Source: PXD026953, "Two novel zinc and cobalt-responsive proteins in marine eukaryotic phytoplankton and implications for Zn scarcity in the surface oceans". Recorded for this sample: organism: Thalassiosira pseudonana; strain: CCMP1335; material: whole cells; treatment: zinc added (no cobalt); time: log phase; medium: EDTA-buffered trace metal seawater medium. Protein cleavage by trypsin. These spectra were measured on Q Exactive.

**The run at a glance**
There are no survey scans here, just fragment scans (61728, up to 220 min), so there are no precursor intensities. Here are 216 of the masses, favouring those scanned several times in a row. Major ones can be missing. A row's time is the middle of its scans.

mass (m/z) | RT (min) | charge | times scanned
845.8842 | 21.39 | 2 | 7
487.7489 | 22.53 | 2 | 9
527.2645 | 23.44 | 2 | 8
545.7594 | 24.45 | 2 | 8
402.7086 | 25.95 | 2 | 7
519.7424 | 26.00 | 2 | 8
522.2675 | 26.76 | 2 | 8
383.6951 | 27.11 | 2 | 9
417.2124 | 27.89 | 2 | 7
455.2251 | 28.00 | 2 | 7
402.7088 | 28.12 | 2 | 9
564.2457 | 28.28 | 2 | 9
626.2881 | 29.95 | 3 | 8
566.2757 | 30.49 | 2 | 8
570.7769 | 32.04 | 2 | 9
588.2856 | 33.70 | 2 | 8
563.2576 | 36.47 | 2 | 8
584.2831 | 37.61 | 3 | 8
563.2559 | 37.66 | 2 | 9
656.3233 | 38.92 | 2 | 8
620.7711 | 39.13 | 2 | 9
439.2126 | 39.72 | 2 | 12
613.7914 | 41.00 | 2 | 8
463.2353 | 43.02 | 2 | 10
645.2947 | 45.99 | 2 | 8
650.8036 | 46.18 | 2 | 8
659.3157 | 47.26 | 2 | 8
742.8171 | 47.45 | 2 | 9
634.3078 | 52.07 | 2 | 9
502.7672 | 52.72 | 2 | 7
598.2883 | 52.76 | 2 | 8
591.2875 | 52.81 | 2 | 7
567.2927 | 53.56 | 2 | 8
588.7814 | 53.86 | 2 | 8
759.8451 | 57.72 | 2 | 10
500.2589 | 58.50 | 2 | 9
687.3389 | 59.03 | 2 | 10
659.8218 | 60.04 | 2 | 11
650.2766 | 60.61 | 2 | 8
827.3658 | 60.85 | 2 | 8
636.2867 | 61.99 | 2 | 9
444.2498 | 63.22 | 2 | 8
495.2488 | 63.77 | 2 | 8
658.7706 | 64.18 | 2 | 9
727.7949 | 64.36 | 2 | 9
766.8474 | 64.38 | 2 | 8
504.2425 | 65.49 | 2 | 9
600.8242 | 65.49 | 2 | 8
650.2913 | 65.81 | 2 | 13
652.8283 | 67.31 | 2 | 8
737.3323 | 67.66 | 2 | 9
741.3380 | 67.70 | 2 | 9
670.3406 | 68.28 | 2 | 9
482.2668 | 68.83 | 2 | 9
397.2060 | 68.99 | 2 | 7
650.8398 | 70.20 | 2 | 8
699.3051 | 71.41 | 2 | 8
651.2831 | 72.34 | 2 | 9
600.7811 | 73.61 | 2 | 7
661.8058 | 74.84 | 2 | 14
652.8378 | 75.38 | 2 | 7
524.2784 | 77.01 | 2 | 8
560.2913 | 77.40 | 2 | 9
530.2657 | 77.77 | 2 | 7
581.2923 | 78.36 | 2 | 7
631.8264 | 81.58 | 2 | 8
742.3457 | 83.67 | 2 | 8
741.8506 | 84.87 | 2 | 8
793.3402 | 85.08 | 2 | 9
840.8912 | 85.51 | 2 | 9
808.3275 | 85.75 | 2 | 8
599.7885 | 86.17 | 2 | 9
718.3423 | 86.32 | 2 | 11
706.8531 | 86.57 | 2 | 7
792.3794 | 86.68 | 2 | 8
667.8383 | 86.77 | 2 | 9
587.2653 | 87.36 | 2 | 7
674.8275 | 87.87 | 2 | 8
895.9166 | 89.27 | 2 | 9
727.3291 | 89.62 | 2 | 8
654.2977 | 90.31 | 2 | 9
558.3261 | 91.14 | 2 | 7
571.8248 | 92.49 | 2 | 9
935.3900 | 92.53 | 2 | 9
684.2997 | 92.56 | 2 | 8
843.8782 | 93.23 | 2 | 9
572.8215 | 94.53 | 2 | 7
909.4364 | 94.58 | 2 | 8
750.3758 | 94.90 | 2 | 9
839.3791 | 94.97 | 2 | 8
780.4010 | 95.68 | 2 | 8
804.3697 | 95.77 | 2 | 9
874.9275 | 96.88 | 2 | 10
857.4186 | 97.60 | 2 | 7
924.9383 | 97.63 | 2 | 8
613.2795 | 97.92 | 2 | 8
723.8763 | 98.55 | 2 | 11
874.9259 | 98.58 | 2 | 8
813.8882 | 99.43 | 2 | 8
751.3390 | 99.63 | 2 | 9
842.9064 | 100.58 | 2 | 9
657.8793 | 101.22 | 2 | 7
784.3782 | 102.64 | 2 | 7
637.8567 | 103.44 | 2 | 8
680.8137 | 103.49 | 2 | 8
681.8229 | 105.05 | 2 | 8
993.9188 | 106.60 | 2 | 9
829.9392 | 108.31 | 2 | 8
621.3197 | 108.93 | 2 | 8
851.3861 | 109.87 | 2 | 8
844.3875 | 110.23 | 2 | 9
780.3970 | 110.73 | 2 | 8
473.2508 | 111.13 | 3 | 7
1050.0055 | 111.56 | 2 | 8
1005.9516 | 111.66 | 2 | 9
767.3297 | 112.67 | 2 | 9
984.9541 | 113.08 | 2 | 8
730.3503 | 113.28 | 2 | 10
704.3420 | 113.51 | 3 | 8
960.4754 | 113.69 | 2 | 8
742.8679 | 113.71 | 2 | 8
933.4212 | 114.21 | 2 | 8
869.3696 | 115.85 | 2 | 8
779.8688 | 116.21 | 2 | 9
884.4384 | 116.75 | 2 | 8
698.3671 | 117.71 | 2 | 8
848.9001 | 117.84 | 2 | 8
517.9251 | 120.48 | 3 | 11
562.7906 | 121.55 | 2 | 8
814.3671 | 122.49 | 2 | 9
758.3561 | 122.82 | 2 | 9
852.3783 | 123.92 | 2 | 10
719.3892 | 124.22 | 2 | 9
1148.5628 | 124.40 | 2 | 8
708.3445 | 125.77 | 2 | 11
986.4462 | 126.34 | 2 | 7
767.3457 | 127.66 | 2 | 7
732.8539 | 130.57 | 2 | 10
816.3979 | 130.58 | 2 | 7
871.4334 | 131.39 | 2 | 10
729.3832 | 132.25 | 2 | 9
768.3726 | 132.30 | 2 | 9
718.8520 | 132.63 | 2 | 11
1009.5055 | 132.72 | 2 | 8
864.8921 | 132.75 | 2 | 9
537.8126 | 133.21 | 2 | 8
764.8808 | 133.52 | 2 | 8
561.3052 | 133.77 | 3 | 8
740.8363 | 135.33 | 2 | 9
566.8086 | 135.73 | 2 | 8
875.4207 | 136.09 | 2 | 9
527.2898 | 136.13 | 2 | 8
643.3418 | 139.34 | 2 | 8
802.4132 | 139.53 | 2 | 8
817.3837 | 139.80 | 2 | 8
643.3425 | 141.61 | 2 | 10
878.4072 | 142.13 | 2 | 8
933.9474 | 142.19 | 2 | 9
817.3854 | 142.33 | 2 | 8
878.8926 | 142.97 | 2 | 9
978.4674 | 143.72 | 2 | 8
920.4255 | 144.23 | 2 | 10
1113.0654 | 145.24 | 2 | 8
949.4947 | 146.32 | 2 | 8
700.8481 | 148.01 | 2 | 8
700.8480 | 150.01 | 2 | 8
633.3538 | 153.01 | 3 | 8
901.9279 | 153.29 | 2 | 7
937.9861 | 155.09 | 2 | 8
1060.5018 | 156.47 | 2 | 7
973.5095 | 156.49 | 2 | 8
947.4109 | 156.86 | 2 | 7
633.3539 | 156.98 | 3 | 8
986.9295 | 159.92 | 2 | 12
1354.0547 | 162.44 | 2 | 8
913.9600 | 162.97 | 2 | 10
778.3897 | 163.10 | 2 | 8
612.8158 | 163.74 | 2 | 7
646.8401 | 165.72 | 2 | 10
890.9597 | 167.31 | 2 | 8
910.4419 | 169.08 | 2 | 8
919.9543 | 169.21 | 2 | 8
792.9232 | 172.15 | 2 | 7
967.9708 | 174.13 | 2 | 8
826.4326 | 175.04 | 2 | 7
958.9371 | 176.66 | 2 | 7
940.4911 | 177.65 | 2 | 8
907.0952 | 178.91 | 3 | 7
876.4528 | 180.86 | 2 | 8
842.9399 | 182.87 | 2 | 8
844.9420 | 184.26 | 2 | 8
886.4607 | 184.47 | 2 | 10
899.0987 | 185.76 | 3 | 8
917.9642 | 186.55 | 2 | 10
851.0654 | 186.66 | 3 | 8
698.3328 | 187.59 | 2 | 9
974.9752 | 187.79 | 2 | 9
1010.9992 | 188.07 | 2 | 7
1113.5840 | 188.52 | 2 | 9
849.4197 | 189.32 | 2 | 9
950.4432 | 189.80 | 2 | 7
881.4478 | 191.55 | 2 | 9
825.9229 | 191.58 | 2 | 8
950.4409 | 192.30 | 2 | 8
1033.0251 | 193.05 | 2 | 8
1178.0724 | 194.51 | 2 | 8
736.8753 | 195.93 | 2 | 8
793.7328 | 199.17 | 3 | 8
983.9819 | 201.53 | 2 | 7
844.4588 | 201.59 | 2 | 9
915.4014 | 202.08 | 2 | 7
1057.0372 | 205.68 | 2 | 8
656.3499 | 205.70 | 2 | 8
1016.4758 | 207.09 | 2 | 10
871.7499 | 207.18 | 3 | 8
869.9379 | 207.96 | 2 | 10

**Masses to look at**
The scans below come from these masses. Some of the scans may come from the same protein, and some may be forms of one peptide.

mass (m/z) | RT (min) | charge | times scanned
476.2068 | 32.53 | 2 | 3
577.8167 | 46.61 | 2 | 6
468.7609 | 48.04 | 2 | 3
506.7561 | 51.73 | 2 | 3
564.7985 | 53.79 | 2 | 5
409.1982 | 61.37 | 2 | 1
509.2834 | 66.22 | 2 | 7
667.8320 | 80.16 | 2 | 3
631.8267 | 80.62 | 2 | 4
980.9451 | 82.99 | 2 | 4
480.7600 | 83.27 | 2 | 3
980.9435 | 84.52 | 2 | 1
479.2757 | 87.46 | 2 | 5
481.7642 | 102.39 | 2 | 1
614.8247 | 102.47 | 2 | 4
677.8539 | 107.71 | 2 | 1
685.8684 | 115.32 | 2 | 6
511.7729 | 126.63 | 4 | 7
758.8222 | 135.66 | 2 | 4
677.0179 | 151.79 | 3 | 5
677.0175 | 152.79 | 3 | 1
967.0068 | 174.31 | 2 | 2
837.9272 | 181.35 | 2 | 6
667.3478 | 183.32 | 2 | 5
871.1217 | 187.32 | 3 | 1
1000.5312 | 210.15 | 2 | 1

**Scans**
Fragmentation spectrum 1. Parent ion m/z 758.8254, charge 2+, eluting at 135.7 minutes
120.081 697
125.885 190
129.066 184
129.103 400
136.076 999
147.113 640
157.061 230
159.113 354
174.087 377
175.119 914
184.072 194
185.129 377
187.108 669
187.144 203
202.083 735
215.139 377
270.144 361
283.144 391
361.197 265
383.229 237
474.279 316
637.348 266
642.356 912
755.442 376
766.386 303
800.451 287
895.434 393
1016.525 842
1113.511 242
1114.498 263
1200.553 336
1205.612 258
Putative IDs:
  NSDSSMEEYIWR (99%)
Source protein: Small ribosomal subunit protein uS2 (RSP1, B8BYG9, Thalassiosira pseudonana)
Interpreted peaks: 136.076 immonium Y, 174.087 a2, 175.119 y1, 184.072 b2-H2O, 202.083 b2, 361.197 y2, 474.279 y3, 637.348 y4, 766.386 y5, 895.434 y6, 1113.511 y8, 1200.553 y9

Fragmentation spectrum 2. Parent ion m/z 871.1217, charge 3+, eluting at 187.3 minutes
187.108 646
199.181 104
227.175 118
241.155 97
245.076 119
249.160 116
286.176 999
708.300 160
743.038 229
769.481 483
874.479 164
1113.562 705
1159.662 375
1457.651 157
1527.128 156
Putative IDs:
  SVVVPGAMGEYEVTADHVPIVAELK via the M+1 peak (60%)
Source protein: F-type H-ATPase delta subunit (THAPS_19298, B5YP89, Thalassiosira pseudonana), if the peptide is right
Interpreted peaks: 187.108 b2, 286.176 b3, 769.481 y7, 1113.562 y21^2

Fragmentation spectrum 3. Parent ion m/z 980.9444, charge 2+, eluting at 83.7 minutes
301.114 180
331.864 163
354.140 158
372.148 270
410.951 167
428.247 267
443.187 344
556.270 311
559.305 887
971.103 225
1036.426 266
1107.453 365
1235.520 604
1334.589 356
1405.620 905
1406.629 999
Putative IDs:
  AAGGDAIAVQADC(cam)SDPDSIK (90%)
Source protein: 3-oxoacyl-[acyl-carrier-protein] reductase (THAPSDRAFT_270321, B8BTK3, Thalassiosira pseudonana)
Interpreted peaks: 301.114 int. AGGD, 354.140 b5-H2O, 372.148 b5, 443.187 b6, 556.270 b7, 559.305 y5, 1036.426 y9, 1107.453 y10, 1235.520 y11, 1334.589 y12, 1405.620 y13, 1406.629 y13 iso1

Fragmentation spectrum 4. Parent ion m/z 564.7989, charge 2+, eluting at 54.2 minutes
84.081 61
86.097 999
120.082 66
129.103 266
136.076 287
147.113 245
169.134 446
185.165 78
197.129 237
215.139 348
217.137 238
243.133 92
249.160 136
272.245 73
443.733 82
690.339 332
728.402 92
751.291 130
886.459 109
Putative IDs: none found

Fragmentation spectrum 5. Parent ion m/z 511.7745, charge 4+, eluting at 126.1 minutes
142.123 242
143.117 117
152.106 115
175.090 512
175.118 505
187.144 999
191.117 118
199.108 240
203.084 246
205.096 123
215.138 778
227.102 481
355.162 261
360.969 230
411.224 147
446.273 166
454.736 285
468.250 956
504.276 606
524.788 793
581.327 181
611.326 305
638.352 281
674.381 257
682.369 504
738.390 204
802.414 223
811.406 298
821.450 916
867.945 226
Putative IDs:
  LTPEQAENIINAAHRPNR (99%)
Source protein: Uncharacterized protein (THAPSDRAFT_4819, B8C0D8, Thalassiosira pseudonana)
Interpreted peaks: 175.118 y1, 187.144 a2, 199.108 int. TP, 215.138 b2, 227.102 int. PE, 355.162 int. PEQ, 411.224 y7^2, 468.250 y8^2, 524.788 y9^2, 581.327 y10^2, 638.352 y11^2, 738.390 y13^2, 802.414 y14^2, 821.450 y7

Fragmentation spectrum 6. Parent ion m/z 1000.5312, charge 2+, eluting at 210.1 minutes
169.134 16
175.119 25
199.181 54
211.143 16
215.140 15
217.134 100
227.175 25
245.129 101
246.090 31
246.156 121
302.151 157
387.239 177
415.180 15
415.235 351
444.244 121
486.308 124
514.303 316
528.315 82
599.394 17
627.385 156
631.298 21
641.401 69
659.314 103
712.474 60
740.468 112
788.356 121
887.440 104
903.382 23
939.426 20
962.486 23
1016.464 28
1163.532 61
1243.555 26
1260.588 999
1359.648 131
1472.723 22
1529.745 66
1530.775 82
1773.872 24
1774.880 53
Putative IDs:
  ILPFGLVPFLDEPSNDAR (99%)
Source protein: WSC domain-containing protein (THAPSDRAFT_25912, B8CGR0, Thalassiosira pseudonana)
Interpreted peaks: 175.119 y1, 199.181 a2, 211.143 int. LP, 217.134 int. PF-CO, 227.175 b2, 245.129 int. PF, 246.156 y2, 302.151 int. PFG, 415.235 int. LPFG, 514.303 int. PFGLV, 528.315 b5, 641.401 b6, 659.314 y6, 712.474 a7, 740.468 b7, 788.356 y7, 887.440 y16^2, 903.382 y8, 1016.464 y9, 1163.532 y10, 1243.555 y11-NH3, 1260.588 y11, 1359.648 y12, 1472.723 y13, 1529.745 y14, 1773.872 y16

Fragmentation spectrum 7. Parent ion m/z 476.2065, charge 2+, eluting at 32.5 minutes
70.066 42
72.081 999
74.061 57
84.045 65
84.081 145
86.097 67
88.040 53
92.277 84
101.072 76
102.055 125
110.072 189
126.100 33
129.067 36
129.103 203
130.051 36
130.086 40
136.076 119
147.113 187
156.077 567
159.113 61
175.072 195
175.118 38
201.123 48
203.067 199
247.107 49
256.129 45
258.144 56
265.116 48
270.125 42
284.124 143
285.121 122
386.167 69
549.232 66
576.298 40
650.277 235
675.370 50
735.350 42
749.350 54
Putative IDs:
  DSVTYTEH (99%)
Source protein: Histone H4 (H4_2, B5YMD7, Thalassiosira pseudonana)
Interpreted peaks: 72.081 immonium V, 74.061 immonium T, 84.045 immonium E-H2O, 88.040 a1, 102.055 immonium E, 110.072 immonium H, 136.076 immonium Y, 156.077 y1, 175.072 a2, 201.123 int. VT, 203.067 b2, 247.107 int. TY-H2O, 265.116 int. TY, 284.124 b3-H2O, 285.121 y2, 386.167 y3, 549.232 y4, 650.277 y5, 749.350 y6

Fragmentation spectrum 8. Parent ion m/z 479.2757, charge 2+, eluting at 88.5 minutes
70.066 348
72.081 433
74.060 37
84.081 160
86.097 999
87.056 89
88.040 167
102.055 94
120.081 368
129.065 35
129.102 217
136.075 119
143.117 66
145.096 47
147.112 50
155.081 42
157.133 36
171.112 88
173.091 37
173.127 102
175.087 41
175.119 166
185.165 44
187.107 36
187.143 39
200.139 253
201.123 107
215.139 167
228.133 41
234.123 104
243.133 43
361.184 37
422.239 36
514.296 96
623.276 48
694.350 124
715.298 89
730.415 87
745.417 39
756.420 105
Putative IDs: unidentified

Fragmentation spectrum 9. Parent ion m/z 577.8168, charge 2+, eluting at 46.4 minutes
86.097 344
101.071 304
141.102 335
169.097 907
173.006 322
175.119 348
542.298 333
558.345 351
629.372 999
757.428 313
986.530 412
Putative IDs:
  APTQQAIGAAAR (99%)
Source protein: Uncharacterized protein (THAPSDRAFT_24284, B8LBM1, Thalassiosira pseudonana)
Interpreted peaks: 86.097 immonium L/I, 101.071 immonium Q, 141.102 a2, 169.097 b2, 175.119 y1, 542.298 y11^2, 629.372 y7, 757.428 y8, 986.530 y10

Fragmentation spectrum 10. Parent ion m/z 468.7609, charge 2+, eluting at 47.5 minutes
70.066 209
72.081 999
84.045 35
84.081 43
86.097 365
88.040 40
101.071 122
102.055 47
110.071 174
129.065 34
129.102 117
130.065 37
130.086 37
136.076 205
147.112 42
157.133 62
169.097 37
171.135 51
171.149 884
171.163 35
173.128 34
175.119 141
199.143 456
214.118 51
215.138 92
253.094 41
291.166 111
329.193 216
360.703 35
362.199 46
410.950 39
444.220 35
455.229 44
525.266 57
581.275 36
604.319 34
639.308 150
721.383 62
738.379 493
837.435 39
Putative IDs:
  VVVNYAGSK (99%)
Source protein: 3-oxoacyl-[acyl-carrier-protein] reductase (THAPSDRAFT_270321, B8BTK3, Thalassiosira pseudonana)
Interpreted peaks: 72.081 immonium V, 84.081 immonium K-NH3, 101.071 int. AG-CO, 129.065 int. AG, 129.102 y1-H2O, 130.086 y1-NH3, 136.076 immonium Y, 147.112 y1, 171.149 a2, 199.143 b2, 214.118 int. VN, 291.166 y3, 362.199 y4, 525.266 y5, 639.308 y6, 738.379 y7

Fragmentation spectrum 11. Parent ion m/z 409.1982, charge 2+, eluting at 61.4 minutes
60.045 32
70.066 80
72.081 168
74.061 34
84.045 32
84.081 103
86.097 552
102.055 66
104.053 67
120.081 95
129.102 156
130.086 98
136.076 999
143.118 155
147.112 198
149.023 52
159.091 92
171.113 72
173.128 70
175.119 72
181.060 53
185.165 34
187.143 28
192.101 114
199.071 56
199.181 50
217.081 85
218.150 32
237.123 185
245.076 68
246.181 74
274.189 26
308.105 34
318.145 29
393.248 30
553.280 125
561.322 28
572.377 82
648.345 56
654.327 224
Putative IDs: no reliable match

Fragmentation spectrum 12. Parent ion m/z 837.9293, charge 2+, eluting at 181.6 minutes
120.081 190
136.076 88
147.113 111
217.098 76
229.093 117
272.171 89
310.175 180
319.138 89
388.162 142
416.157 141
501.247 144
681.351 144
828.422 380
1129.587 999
Putative IDs:
  FGNNLSTLFNSGIYK (90%)
Source protein: Uncharacterized protein (THAPSDRAFT_4819, B8C0D8, Thalassiosira pseudonana)
Interpreted peaks: 120.081 immonium F, 136.076 immonium Y, 147.113 y1, 229.093 int. NN, 310.175 y2, 319.138 b3, 416.157 b4-NH3, 681.351 y6, 828.422 y7, 1129.587 y10

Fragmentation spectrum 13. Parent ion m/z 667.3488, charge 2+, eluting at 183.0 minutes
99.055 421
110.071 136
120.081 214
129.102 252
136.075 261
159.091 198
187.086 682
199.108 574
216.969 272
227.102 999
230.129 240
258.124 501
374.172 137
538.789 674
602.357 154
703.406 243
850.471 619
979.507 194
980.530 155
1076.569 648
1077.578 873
Putative IDs:
  AWPEFTSILNR (99%)
Source protein: AMP-dependent synthetase/ligase domain-containing protein (THAPSDRAFT_1880, B8BS70, Thalassiosira pseudonana)
Interpreted peaks: 120.081 immonium F, 159.091 immonium W, 199.108 int. PE-CO, 227.102 int. PE, 230.129 a2, 258.124 b2, 374.172 int. PEF, 538.789 y9^2, 602.357 y5, 703.406 y6, 850.471 y7, 979.507 y8, 1076.569 y9, 1077.578 y9 iso1

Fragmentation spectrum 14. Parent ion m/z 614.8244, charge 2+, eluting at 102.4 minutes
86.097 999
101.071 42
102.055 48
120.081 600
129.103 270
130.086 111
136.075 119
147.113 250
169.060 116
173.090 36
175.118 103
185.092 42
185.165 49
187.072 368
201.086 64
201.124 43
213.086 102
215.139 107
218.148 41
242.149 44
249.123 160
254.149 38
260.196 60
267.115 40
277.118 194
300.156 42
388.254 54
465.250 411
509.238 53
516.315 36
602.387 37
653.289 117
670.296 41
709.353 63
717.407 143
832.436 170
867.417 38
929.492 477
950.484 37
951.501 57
Putative IDs:
  EGLPDDTIQIK (99%)
Source protein: glutamate synthase (ferredoxin) (THAPSDRAFT_29861, B8CBI7, Thalassiosira pseudonana)
Interpreted peaks: 86.097 immonium L/I, 101.071 immonium Q, 102.055 a1, 129.103 y1-H2O, 130.086 y1-NH3, 147.113 y1, 169.060 b2-H2O, 185.092 int. PD-CO, 187.072 b2, 213.086 int. PD, 215.139 int. TI, 242.149 int. IQ, 260.196 y2, 300.156 b3, 388.254 y3, 465.250 y8^2, 602.387 y5, 717.407 y6, 832.436 y7, 929.492 y8

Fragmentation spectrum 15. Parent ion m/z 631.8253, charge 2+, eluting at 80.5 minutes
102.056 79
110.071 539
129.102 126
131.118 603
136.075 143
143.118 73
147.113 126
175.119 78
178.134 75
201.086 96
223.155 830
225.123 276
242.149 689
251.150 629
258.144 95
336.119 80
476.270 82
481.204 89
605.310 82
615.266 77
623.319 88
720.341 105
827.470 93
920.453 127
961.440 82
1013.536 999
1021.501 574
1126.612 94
Putative IDs:
  LQTSLDESIEK (99%)
Source protein: Uncharacterized protein (THAPSDRAFT_4700, B8C018, Thalassiosira pseudonana)
Interpreted peaks: 102.056 immonium E, 129.102 y1-H2O, 147.113 y1, 225.123 b2-NH3, 242.149 b2, 258.144 y2-H2O, 476.270 y4, 605.310 y5, 623.319 prec-NH3^2, 720.341 y6, 920.453 y8, 1021.501 y9

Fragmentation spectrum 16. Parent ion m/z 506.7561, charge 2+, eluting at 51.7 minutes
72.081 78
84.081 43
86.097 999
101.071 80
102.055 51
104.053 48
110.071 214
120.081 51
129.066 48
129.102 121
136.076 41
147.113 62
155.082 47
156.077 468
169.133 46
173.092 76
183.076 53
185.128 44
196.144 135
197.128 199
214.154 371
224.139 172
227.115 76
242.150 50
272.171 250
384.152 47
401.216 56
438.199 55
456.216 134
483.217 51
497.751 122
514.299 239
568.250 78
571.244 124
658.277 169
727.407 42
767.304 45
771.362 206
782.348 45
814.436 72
Putative IDs:
  QILSDASAAH (99%)
Source protein: V-type proton ATPase subunit a (THAPSDRAFT_40728, B8C2N9, Thalassiosira pseudonana)
Interpreted peaks: 86.097 immonium L/I, 101.071 a1, 110.071 immonium H, 156.077 y1, 214.154 a2, 224.139 b2-H2O, 227.115 y2, 242.150 b2, 456.216 y5, 497.751 prec-H2O^2, 571.244 y6, 658.277 y7, 771.362 y8

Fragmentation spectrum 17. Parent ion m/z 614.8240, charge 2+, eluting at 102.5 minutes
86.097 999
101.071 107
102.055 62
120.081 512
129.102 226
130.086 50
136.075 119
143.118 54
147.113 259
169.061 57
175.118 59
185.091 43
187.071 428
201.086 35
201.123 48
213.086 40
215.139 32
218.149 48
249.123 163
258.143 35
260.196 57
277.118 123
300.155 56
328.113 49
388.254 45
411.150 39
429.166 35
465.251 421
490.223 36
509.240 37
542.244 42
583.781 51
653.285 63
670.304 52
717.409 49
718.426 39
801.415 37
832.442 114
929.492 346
The same precursor as scan 14 and at about the same time. Shared peaks include scan 14's b3, y1, y2, y3, y6, y7, y8 and y8^2.
Putative IDs:
  EGLPDDTIQIK (99%)
Source protein: glutamate synthase (ferredoxin) (THAPSDRAFT_29861, B8CBI7, Thalassiosira pseudonana)
Interpreted peaks: 86.097 immonium L/I, 101.071 immonium Q, 102.055 a1, 129.102 y1-H2O, 130.086 y1-NH3, 147.113 y1, 169.061 b2-H2O, 185.091 int. PD-CO, 187.071 b2, 213.086 int. PD, 215.139 int. TI, 260.196 y2, 300.155 b3, 328.113 int. PDD, 388.254 y3, 465.251 y8^2, 542.244 int. PDDTI, 670.304 int. PDDTIQ, 717.409 y6, 832.442 y7, 929.492 y8

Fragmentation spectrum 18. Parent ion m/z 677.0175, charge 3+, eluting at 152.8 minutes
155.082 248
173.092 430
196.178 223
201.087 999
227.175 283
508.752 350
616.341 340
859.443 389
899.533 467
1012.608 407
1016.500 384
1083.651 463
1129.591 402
Putative IDs:
  EALGSMGNDAALAVLSEKPR (90%)
Source protein: glutamate synthase (ferredoxin) (THAPSDRAFT_29861, B8CBI7, Thalassiosira pseudonana)
Interpreted peaks: 173.092 a2, 201.087 b2, 616.341 y5, 899.533 y8, 1012.608 y9, 1083.651 y10

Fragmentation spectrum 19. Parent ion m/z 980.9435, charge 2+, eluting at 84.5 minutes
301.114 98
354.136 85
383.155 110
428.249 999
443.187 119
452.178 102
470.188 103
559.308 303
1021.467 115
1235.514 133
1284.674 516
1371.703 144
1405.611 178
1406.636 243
The same precursor as scan 3. Shared peaks include scan 3's b6, y5, y11 and y13.
Putative IDs:
  AAGGDAIAVQADC(cam)SDPDSIK (60%)
Source protein: 3-oxoacyl-[acyl-carrier-protein] reductase (THAPSDRAFT_270321, B8BTK3, Thalassiosira pseudonana), if the peptide is right
Interpreted peaks: 301.114 int. AGGD, 354.136 b5-H2O, 443.187 b6, 559.308 y5, 1235.514 y11, 1405.611 y13

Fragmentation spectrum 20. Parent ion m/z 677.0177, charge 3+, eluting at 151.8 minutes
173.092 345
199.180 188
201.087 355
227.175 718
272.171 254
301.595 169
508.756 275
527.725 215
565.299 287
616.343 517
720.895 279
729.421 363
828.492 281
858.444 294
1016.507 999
Putative IDs:
  EALGSMGNDAALAVLSEKPR (90%)
Source protein: glutamate synthase (ferredoxin) (THAPSDRAFT_29861, B8CBI7, Thalassiosira pseudonana)
Interpreted peaks: 173.092 a2, 201.087 b2, 272.171 y2, 616.343 y5, 720.895 y14^2, 729.421 y6, 828.492 y7, 858.444 y17^2

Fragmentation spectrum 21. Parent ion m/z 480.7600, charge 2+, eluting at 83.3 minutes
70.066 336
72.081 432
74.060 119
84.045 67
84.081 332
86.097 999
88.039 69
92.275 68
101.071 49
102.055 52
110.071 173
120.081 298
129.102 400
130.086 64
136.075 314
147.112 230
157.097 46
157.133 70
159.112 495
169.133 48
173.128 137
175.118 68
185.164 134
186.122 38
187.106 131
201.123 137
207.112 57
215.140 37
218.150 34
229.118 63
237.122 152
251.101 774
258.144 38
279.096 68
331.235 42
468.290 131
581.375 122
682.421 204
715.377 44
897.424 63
Putative IDs:
  DYTIHLAK (99%)
Source protein: 60S ribosomal protein L31 (THAPSDRAFT_27101, B8BUM0, Thalassiosira pseudonana)
Interpreted peaks: 74.060 immonium T, 84.081 immonium K-NH3, 86.097 immonium L/I, 88.039 a1, 110.071 immonium H, 129.102 y1-H2O, 130.086 y1-NH3, 136.075 immonium Y, 147.112 y1, 201.123 y2-NH3, 215.140 int. TI, 218.150 y2, 251.101 a2, 279.096 b2, 331.235 y3, 468.290 y4, 581.375 y5, 682.421 y6

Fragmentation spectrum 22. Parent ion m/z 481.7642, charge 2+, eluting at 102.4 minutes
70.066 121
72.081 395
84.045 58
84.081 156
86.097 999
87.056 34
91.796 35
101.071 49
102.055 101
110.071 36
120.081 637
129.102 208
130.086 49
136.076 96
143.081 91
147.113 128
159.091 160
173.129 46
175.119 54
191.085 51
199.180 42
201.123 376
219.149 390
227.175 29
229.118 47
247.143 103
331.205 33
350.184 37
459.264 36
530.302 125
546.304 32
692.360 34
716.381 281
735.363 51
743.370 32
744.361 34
Putative IDs:
  FVWAQGVR (99%)
Source protein: 60S ribosomal protein L31 (THAPSDRAFT_27101, B8BUM0, Thalassiosira pseudonana)
Interpreted peaks: 72.081 immonium V, 84.045 immonium Q-NH3, 101.071 immonium Q, 120.081 immonium F, 159.091 immonium W, 175.119 y1, 219.149 a2, 247.143 b2, 331.205 y3, 350.184 y6-NH3^2, 459.264 y4, 530.302 y5, 716.381 y6

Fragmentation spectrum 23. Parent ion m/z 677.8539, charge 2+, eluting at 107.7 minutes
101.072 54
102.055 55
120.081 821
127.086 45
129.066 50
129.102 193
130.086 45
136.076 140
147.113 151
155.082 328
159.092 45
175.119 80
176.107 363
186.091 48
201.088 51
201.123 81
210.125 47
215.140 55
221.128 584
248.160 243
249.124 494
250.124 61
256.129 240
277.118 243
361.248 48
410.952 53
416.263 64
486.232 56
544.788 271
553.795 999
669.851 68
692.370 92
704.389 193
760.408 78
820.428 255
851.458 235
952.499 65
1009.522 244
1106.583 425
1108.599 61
Putative IDs:
  FTPGTFTNQITK (99%)
Source protein: Small ribosomal subunit protein uS2 (RSP1, B8BYG9, Thalassiosira pseudonana)
Interpreted peaks: 101.072 immonium Q, 120.081 immonium F, 127.086 int. PG-CO, 129.102 y1-H2O, 130.086 y1-NH3, 147.113 y1, 155.082 int. PG, 215.140 int. IT, 221.128 a2, 248.160 y2, 249.124 b2, 256.129 int. TPG, 361.248 y3, 486.232 b5-H2O, 544.788 y10-H2O^2, 553.795 y10^2, 704.389 y6, 851.458 y7, 952.499 y8, 1009.522 y9, 1106.583 y10

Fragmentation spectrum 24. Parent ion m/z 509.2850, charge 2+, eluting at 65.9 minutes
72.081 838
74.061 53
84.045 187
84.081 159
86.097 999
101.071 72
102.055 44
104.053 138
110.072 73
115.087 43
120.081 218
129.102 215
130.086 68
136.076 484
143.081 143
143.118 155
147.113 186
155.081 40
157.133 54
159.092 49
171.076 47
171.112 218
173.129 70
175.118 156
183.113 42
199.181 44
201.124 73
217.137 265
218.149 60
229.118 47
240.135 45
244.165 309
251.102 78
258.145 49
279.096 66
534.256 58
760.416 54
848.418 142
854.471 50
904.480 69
Putative IDs:
  IGSLISNDAK (90%)
Source protein: Uncharacterized protein (THAPSDRAFT_8014, B8C858, Thalassiosira pseudonana)
Interpreted peaks: 84.081 immonium K-NH3, 86.097 immonium L/I, 129.102 y1-H2O, 130.086 y1-NH3, 143.118 a2, 147.113 y1, 171.112 b2, 201.124 y2-NH3, 218.149 y2, 240.135 b3-H2O, 258.145 b3, 534.256 y5, 760.416 y7, 904.480 y9

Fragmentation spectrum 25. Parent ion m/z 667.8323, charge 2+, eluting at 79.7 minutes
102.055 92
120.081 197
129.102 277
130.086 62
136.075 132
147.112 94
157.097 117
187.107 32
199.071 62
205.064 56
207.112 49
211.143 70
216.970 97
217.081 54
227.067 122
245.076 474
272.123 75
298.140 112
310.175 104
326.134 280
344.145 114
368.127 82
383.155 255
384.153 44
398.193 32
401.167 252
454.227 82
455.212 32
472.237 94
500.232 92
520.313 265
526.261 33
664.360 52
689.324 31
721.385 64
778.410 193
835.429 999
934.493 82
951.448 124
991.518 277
Putative IDs:
  EDVGVGGGGSPLYK (99%)
Source protein: Uncharacterized protein (THAPSDRAFT_23918, B8C7S9, Thalassiosira pseudonana)
Interpreted peaks: 102.055 a1, 129.102 y1-H2O, 130.086 y1-NH3, 136.075 immonium Y, 147.112 y1, 157.097 int. VG, 211.143 int. PL, 217.081 a2, 227.067 b2-H2O, 245.076 b2, 272.123 int. DVG, 310.175 y2, 326.134 b3-H2O, 344.145 b3, 383.155 b4-H2O, 401.167 b4, 472.237 a5, 500.232 b5, 520.313 y4, 664.360 y6, 721.385 y7, 778.410 y8, 835.429 y9, 934.493 y10, 991.518 y11

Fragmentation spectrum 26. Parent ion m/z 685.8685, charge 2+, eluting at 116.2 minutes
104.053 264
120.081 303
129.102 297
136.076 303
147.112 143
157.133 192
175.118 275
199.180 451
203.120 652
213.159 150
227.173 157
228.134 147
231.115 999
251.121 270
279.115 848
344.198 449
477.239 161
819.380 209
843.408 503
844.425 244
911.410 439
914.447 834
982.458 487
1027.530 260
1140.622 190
Putative IDs:
  MVLIASNC(cam)PPLR (90%)
Source protein: Ribosomal protein eL8/eL30/eS12/Gadd45 domain-containing protein (THAPSDRAFT_29217, B8C7B0, Thalassiosira pseudonana)
Interpreted peaks: 104.053 immonium M, 175.118 y1, 199.180 int. LI-CO, 203.120 a2, 213.159 int. VL, 227.173 int. LI, 231.115 b2, 344.198 b3, 843.408 y7, 914.447 y8, 1027.530 y9, 1140.622 y10

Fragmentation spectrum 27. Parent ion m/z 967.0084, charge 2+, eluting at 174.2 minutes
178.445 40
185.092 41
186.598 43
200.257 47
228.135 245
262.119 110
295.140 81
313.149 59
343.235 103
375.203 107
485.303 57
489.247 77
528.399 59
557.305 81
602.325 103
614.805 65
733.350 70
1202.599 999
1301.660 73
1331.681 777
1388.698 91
Putative IDs:
  LNFNLPQETLYDAAPVK (90%)
Source protein: F-type H-ATPase delta subunit (THAPS_19298, B5YP89, Thalassiosira pseudonana)
Interpreted peaks: 228.135 b2, 262.119 int. NF, 343.235 y3, 375.203 b3, 485.303 y5, 489.247 b4, 602.325 b5, 1331.681 y12

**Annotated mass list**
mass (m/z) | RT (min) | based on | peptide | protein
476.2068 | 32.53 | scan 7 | DSVTYTEH | Histone H4 (B5YMD7)
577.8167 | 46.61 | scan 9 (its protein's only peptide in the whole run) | APTQQAIGAAAR | Uncharacterized protein (B8LBM1) (rests on one peptide)
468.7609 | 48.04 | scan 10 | VVVNYAGSK | 3-oxoacyl-[acyl-carrier-protein] reductase (B8BTK3)
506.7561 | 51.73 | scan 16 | QILSDASAAH | V-type proton ATPase subunit a (B8C2N9)
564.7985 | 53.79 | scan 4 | unlabelled | -
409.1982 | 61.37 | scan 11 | unlabelled | -
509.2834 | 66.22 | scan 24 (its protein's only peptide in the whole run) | IGSLISNDAK | Uncharacterized protein (B8C858) (rests on one peptide)
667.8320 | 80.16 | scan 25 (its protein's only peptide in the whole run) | EDVGVGGGGSPLYK | Uncharacterized protein (B8C7S9) (rests on one peptide)
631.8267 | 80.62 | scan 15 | LQTSLDESIEK | Uncharacterized protein (B8C018)
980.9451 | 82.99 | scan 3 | AAGGDAIAVQADC(cam)SDPDSIK | 3-oxoacyl-[acyl-carrier-protein] reductase (B8BTK3)
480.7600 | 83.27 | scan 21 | DYTIHLAK | 60S ribosomal protein L31 (B8BUM0)
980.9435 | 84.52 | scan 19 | AAGGDAIAVQADC(cam)SDPDSIK (uncertain) | 3-oxoacyl-[acyl-carrier-protein] reductase (B8BTK3), if the peptide is right
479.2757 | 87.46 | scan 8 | unlabelled | -
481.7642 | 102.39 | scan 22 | FVWAQGVR | 60S ribosomal protein L31 (B8BUM0)
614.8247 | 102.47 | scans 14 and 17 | EGLPDDTIQIK | glutamate synthase (ferredoxin) (B8CBI7)
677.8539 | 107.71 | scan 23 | FTPGTFTNQITK | RSP1
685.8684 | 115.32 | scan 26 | MVLIASNC(cam)PPLR | Ribosomal protein eL8/eL30/eS12/Gadd45 domain-containing protein (B8C7B0)
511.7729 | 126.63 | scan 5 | LTPEQAENIINAAHRPNR | Uncharacterized protein (B8C0D8)
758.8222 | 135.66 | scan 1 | NSDSSMEEYIWR | RSP1
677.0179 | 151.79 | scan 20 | EALGSMGNDAALAVLSEKPR | glutamate synthase (ferredoxin) (B8CBI7)
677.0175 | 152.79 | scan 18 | EALGSMGNDAALAVLSEKPR | glutamate synthase (ferredoxin) (B8CBI7)
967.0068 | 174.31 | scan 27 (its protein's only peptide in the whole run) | LNFNLPQETLYDAAPVK | F-type H-ATPase delta subunit (B5YP89) (rests on one peptide)
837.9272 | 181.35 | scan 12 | FGNNLSTLFNSGIYK | Uncharacterized protein (B8C0D8)
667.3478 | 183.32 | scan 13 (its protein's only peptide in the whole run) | AWPEFTSILNR | AMP-dependent synthetase/ligase domain-containing protein (B8BS70) (rests on one peptide)
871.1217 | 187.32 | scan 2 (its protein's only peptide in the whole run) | SVVVPGAMGEYEVTADHVPIVAELK via the M+1 peak (uncertain) | F-type H-ATPase delta subunit (B5YP89), if the peptide is right (rests on one peptide)
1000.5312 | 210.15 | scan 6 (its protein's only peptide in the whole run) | ILPFGLVPFLDEPSNDAR | WSC domain-containing protein (B8CGR0) (rests on one peptide)

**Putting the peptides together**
- Scans 1 and 23: 2 peptides of Small ribosomal subunit protein uS2 (RSP1, B8BYG9, Thalassiosira pseudonana). These scans cover residues 32-43 and 106-117 of its 243 residues.
- Scans 3 and 10: 2 peptides of 3-oxoacyl-[acyl-carrier-protein] reductase (THAPSDRAFT_270321, B8BTK3, Thalassiosira pseudonana). These scans cover residues 99-107 and 119-138 of its 317 residues. Scan 19 may belong here too.
- Scans 5 and 12: 2 peptides of Uncharacterized protein (THAPSDRAFT_4819, B8C0D8, Thalassiosira pseudonana). These scans cover residues 41-55 and 222-239 of its 390 residues.
- Scans 14, 17, 18 and 20: 2 peptides of glutamate synthase (ferredoxin) (THAPSDRAFT_29861, B8CBI7, Thalassiosira pseudonana). These scans cover residues 490-509 and 1296-1306 of its 1520 residues.
- Scans 21 and 22: 2 peptides of 60S ribosomal protein L31 (THAPSDRAFT_27101, B8BUM0, Thalassiosira pseudonana). These scans cover residues 15-22 and 62-69 of its 116 residues.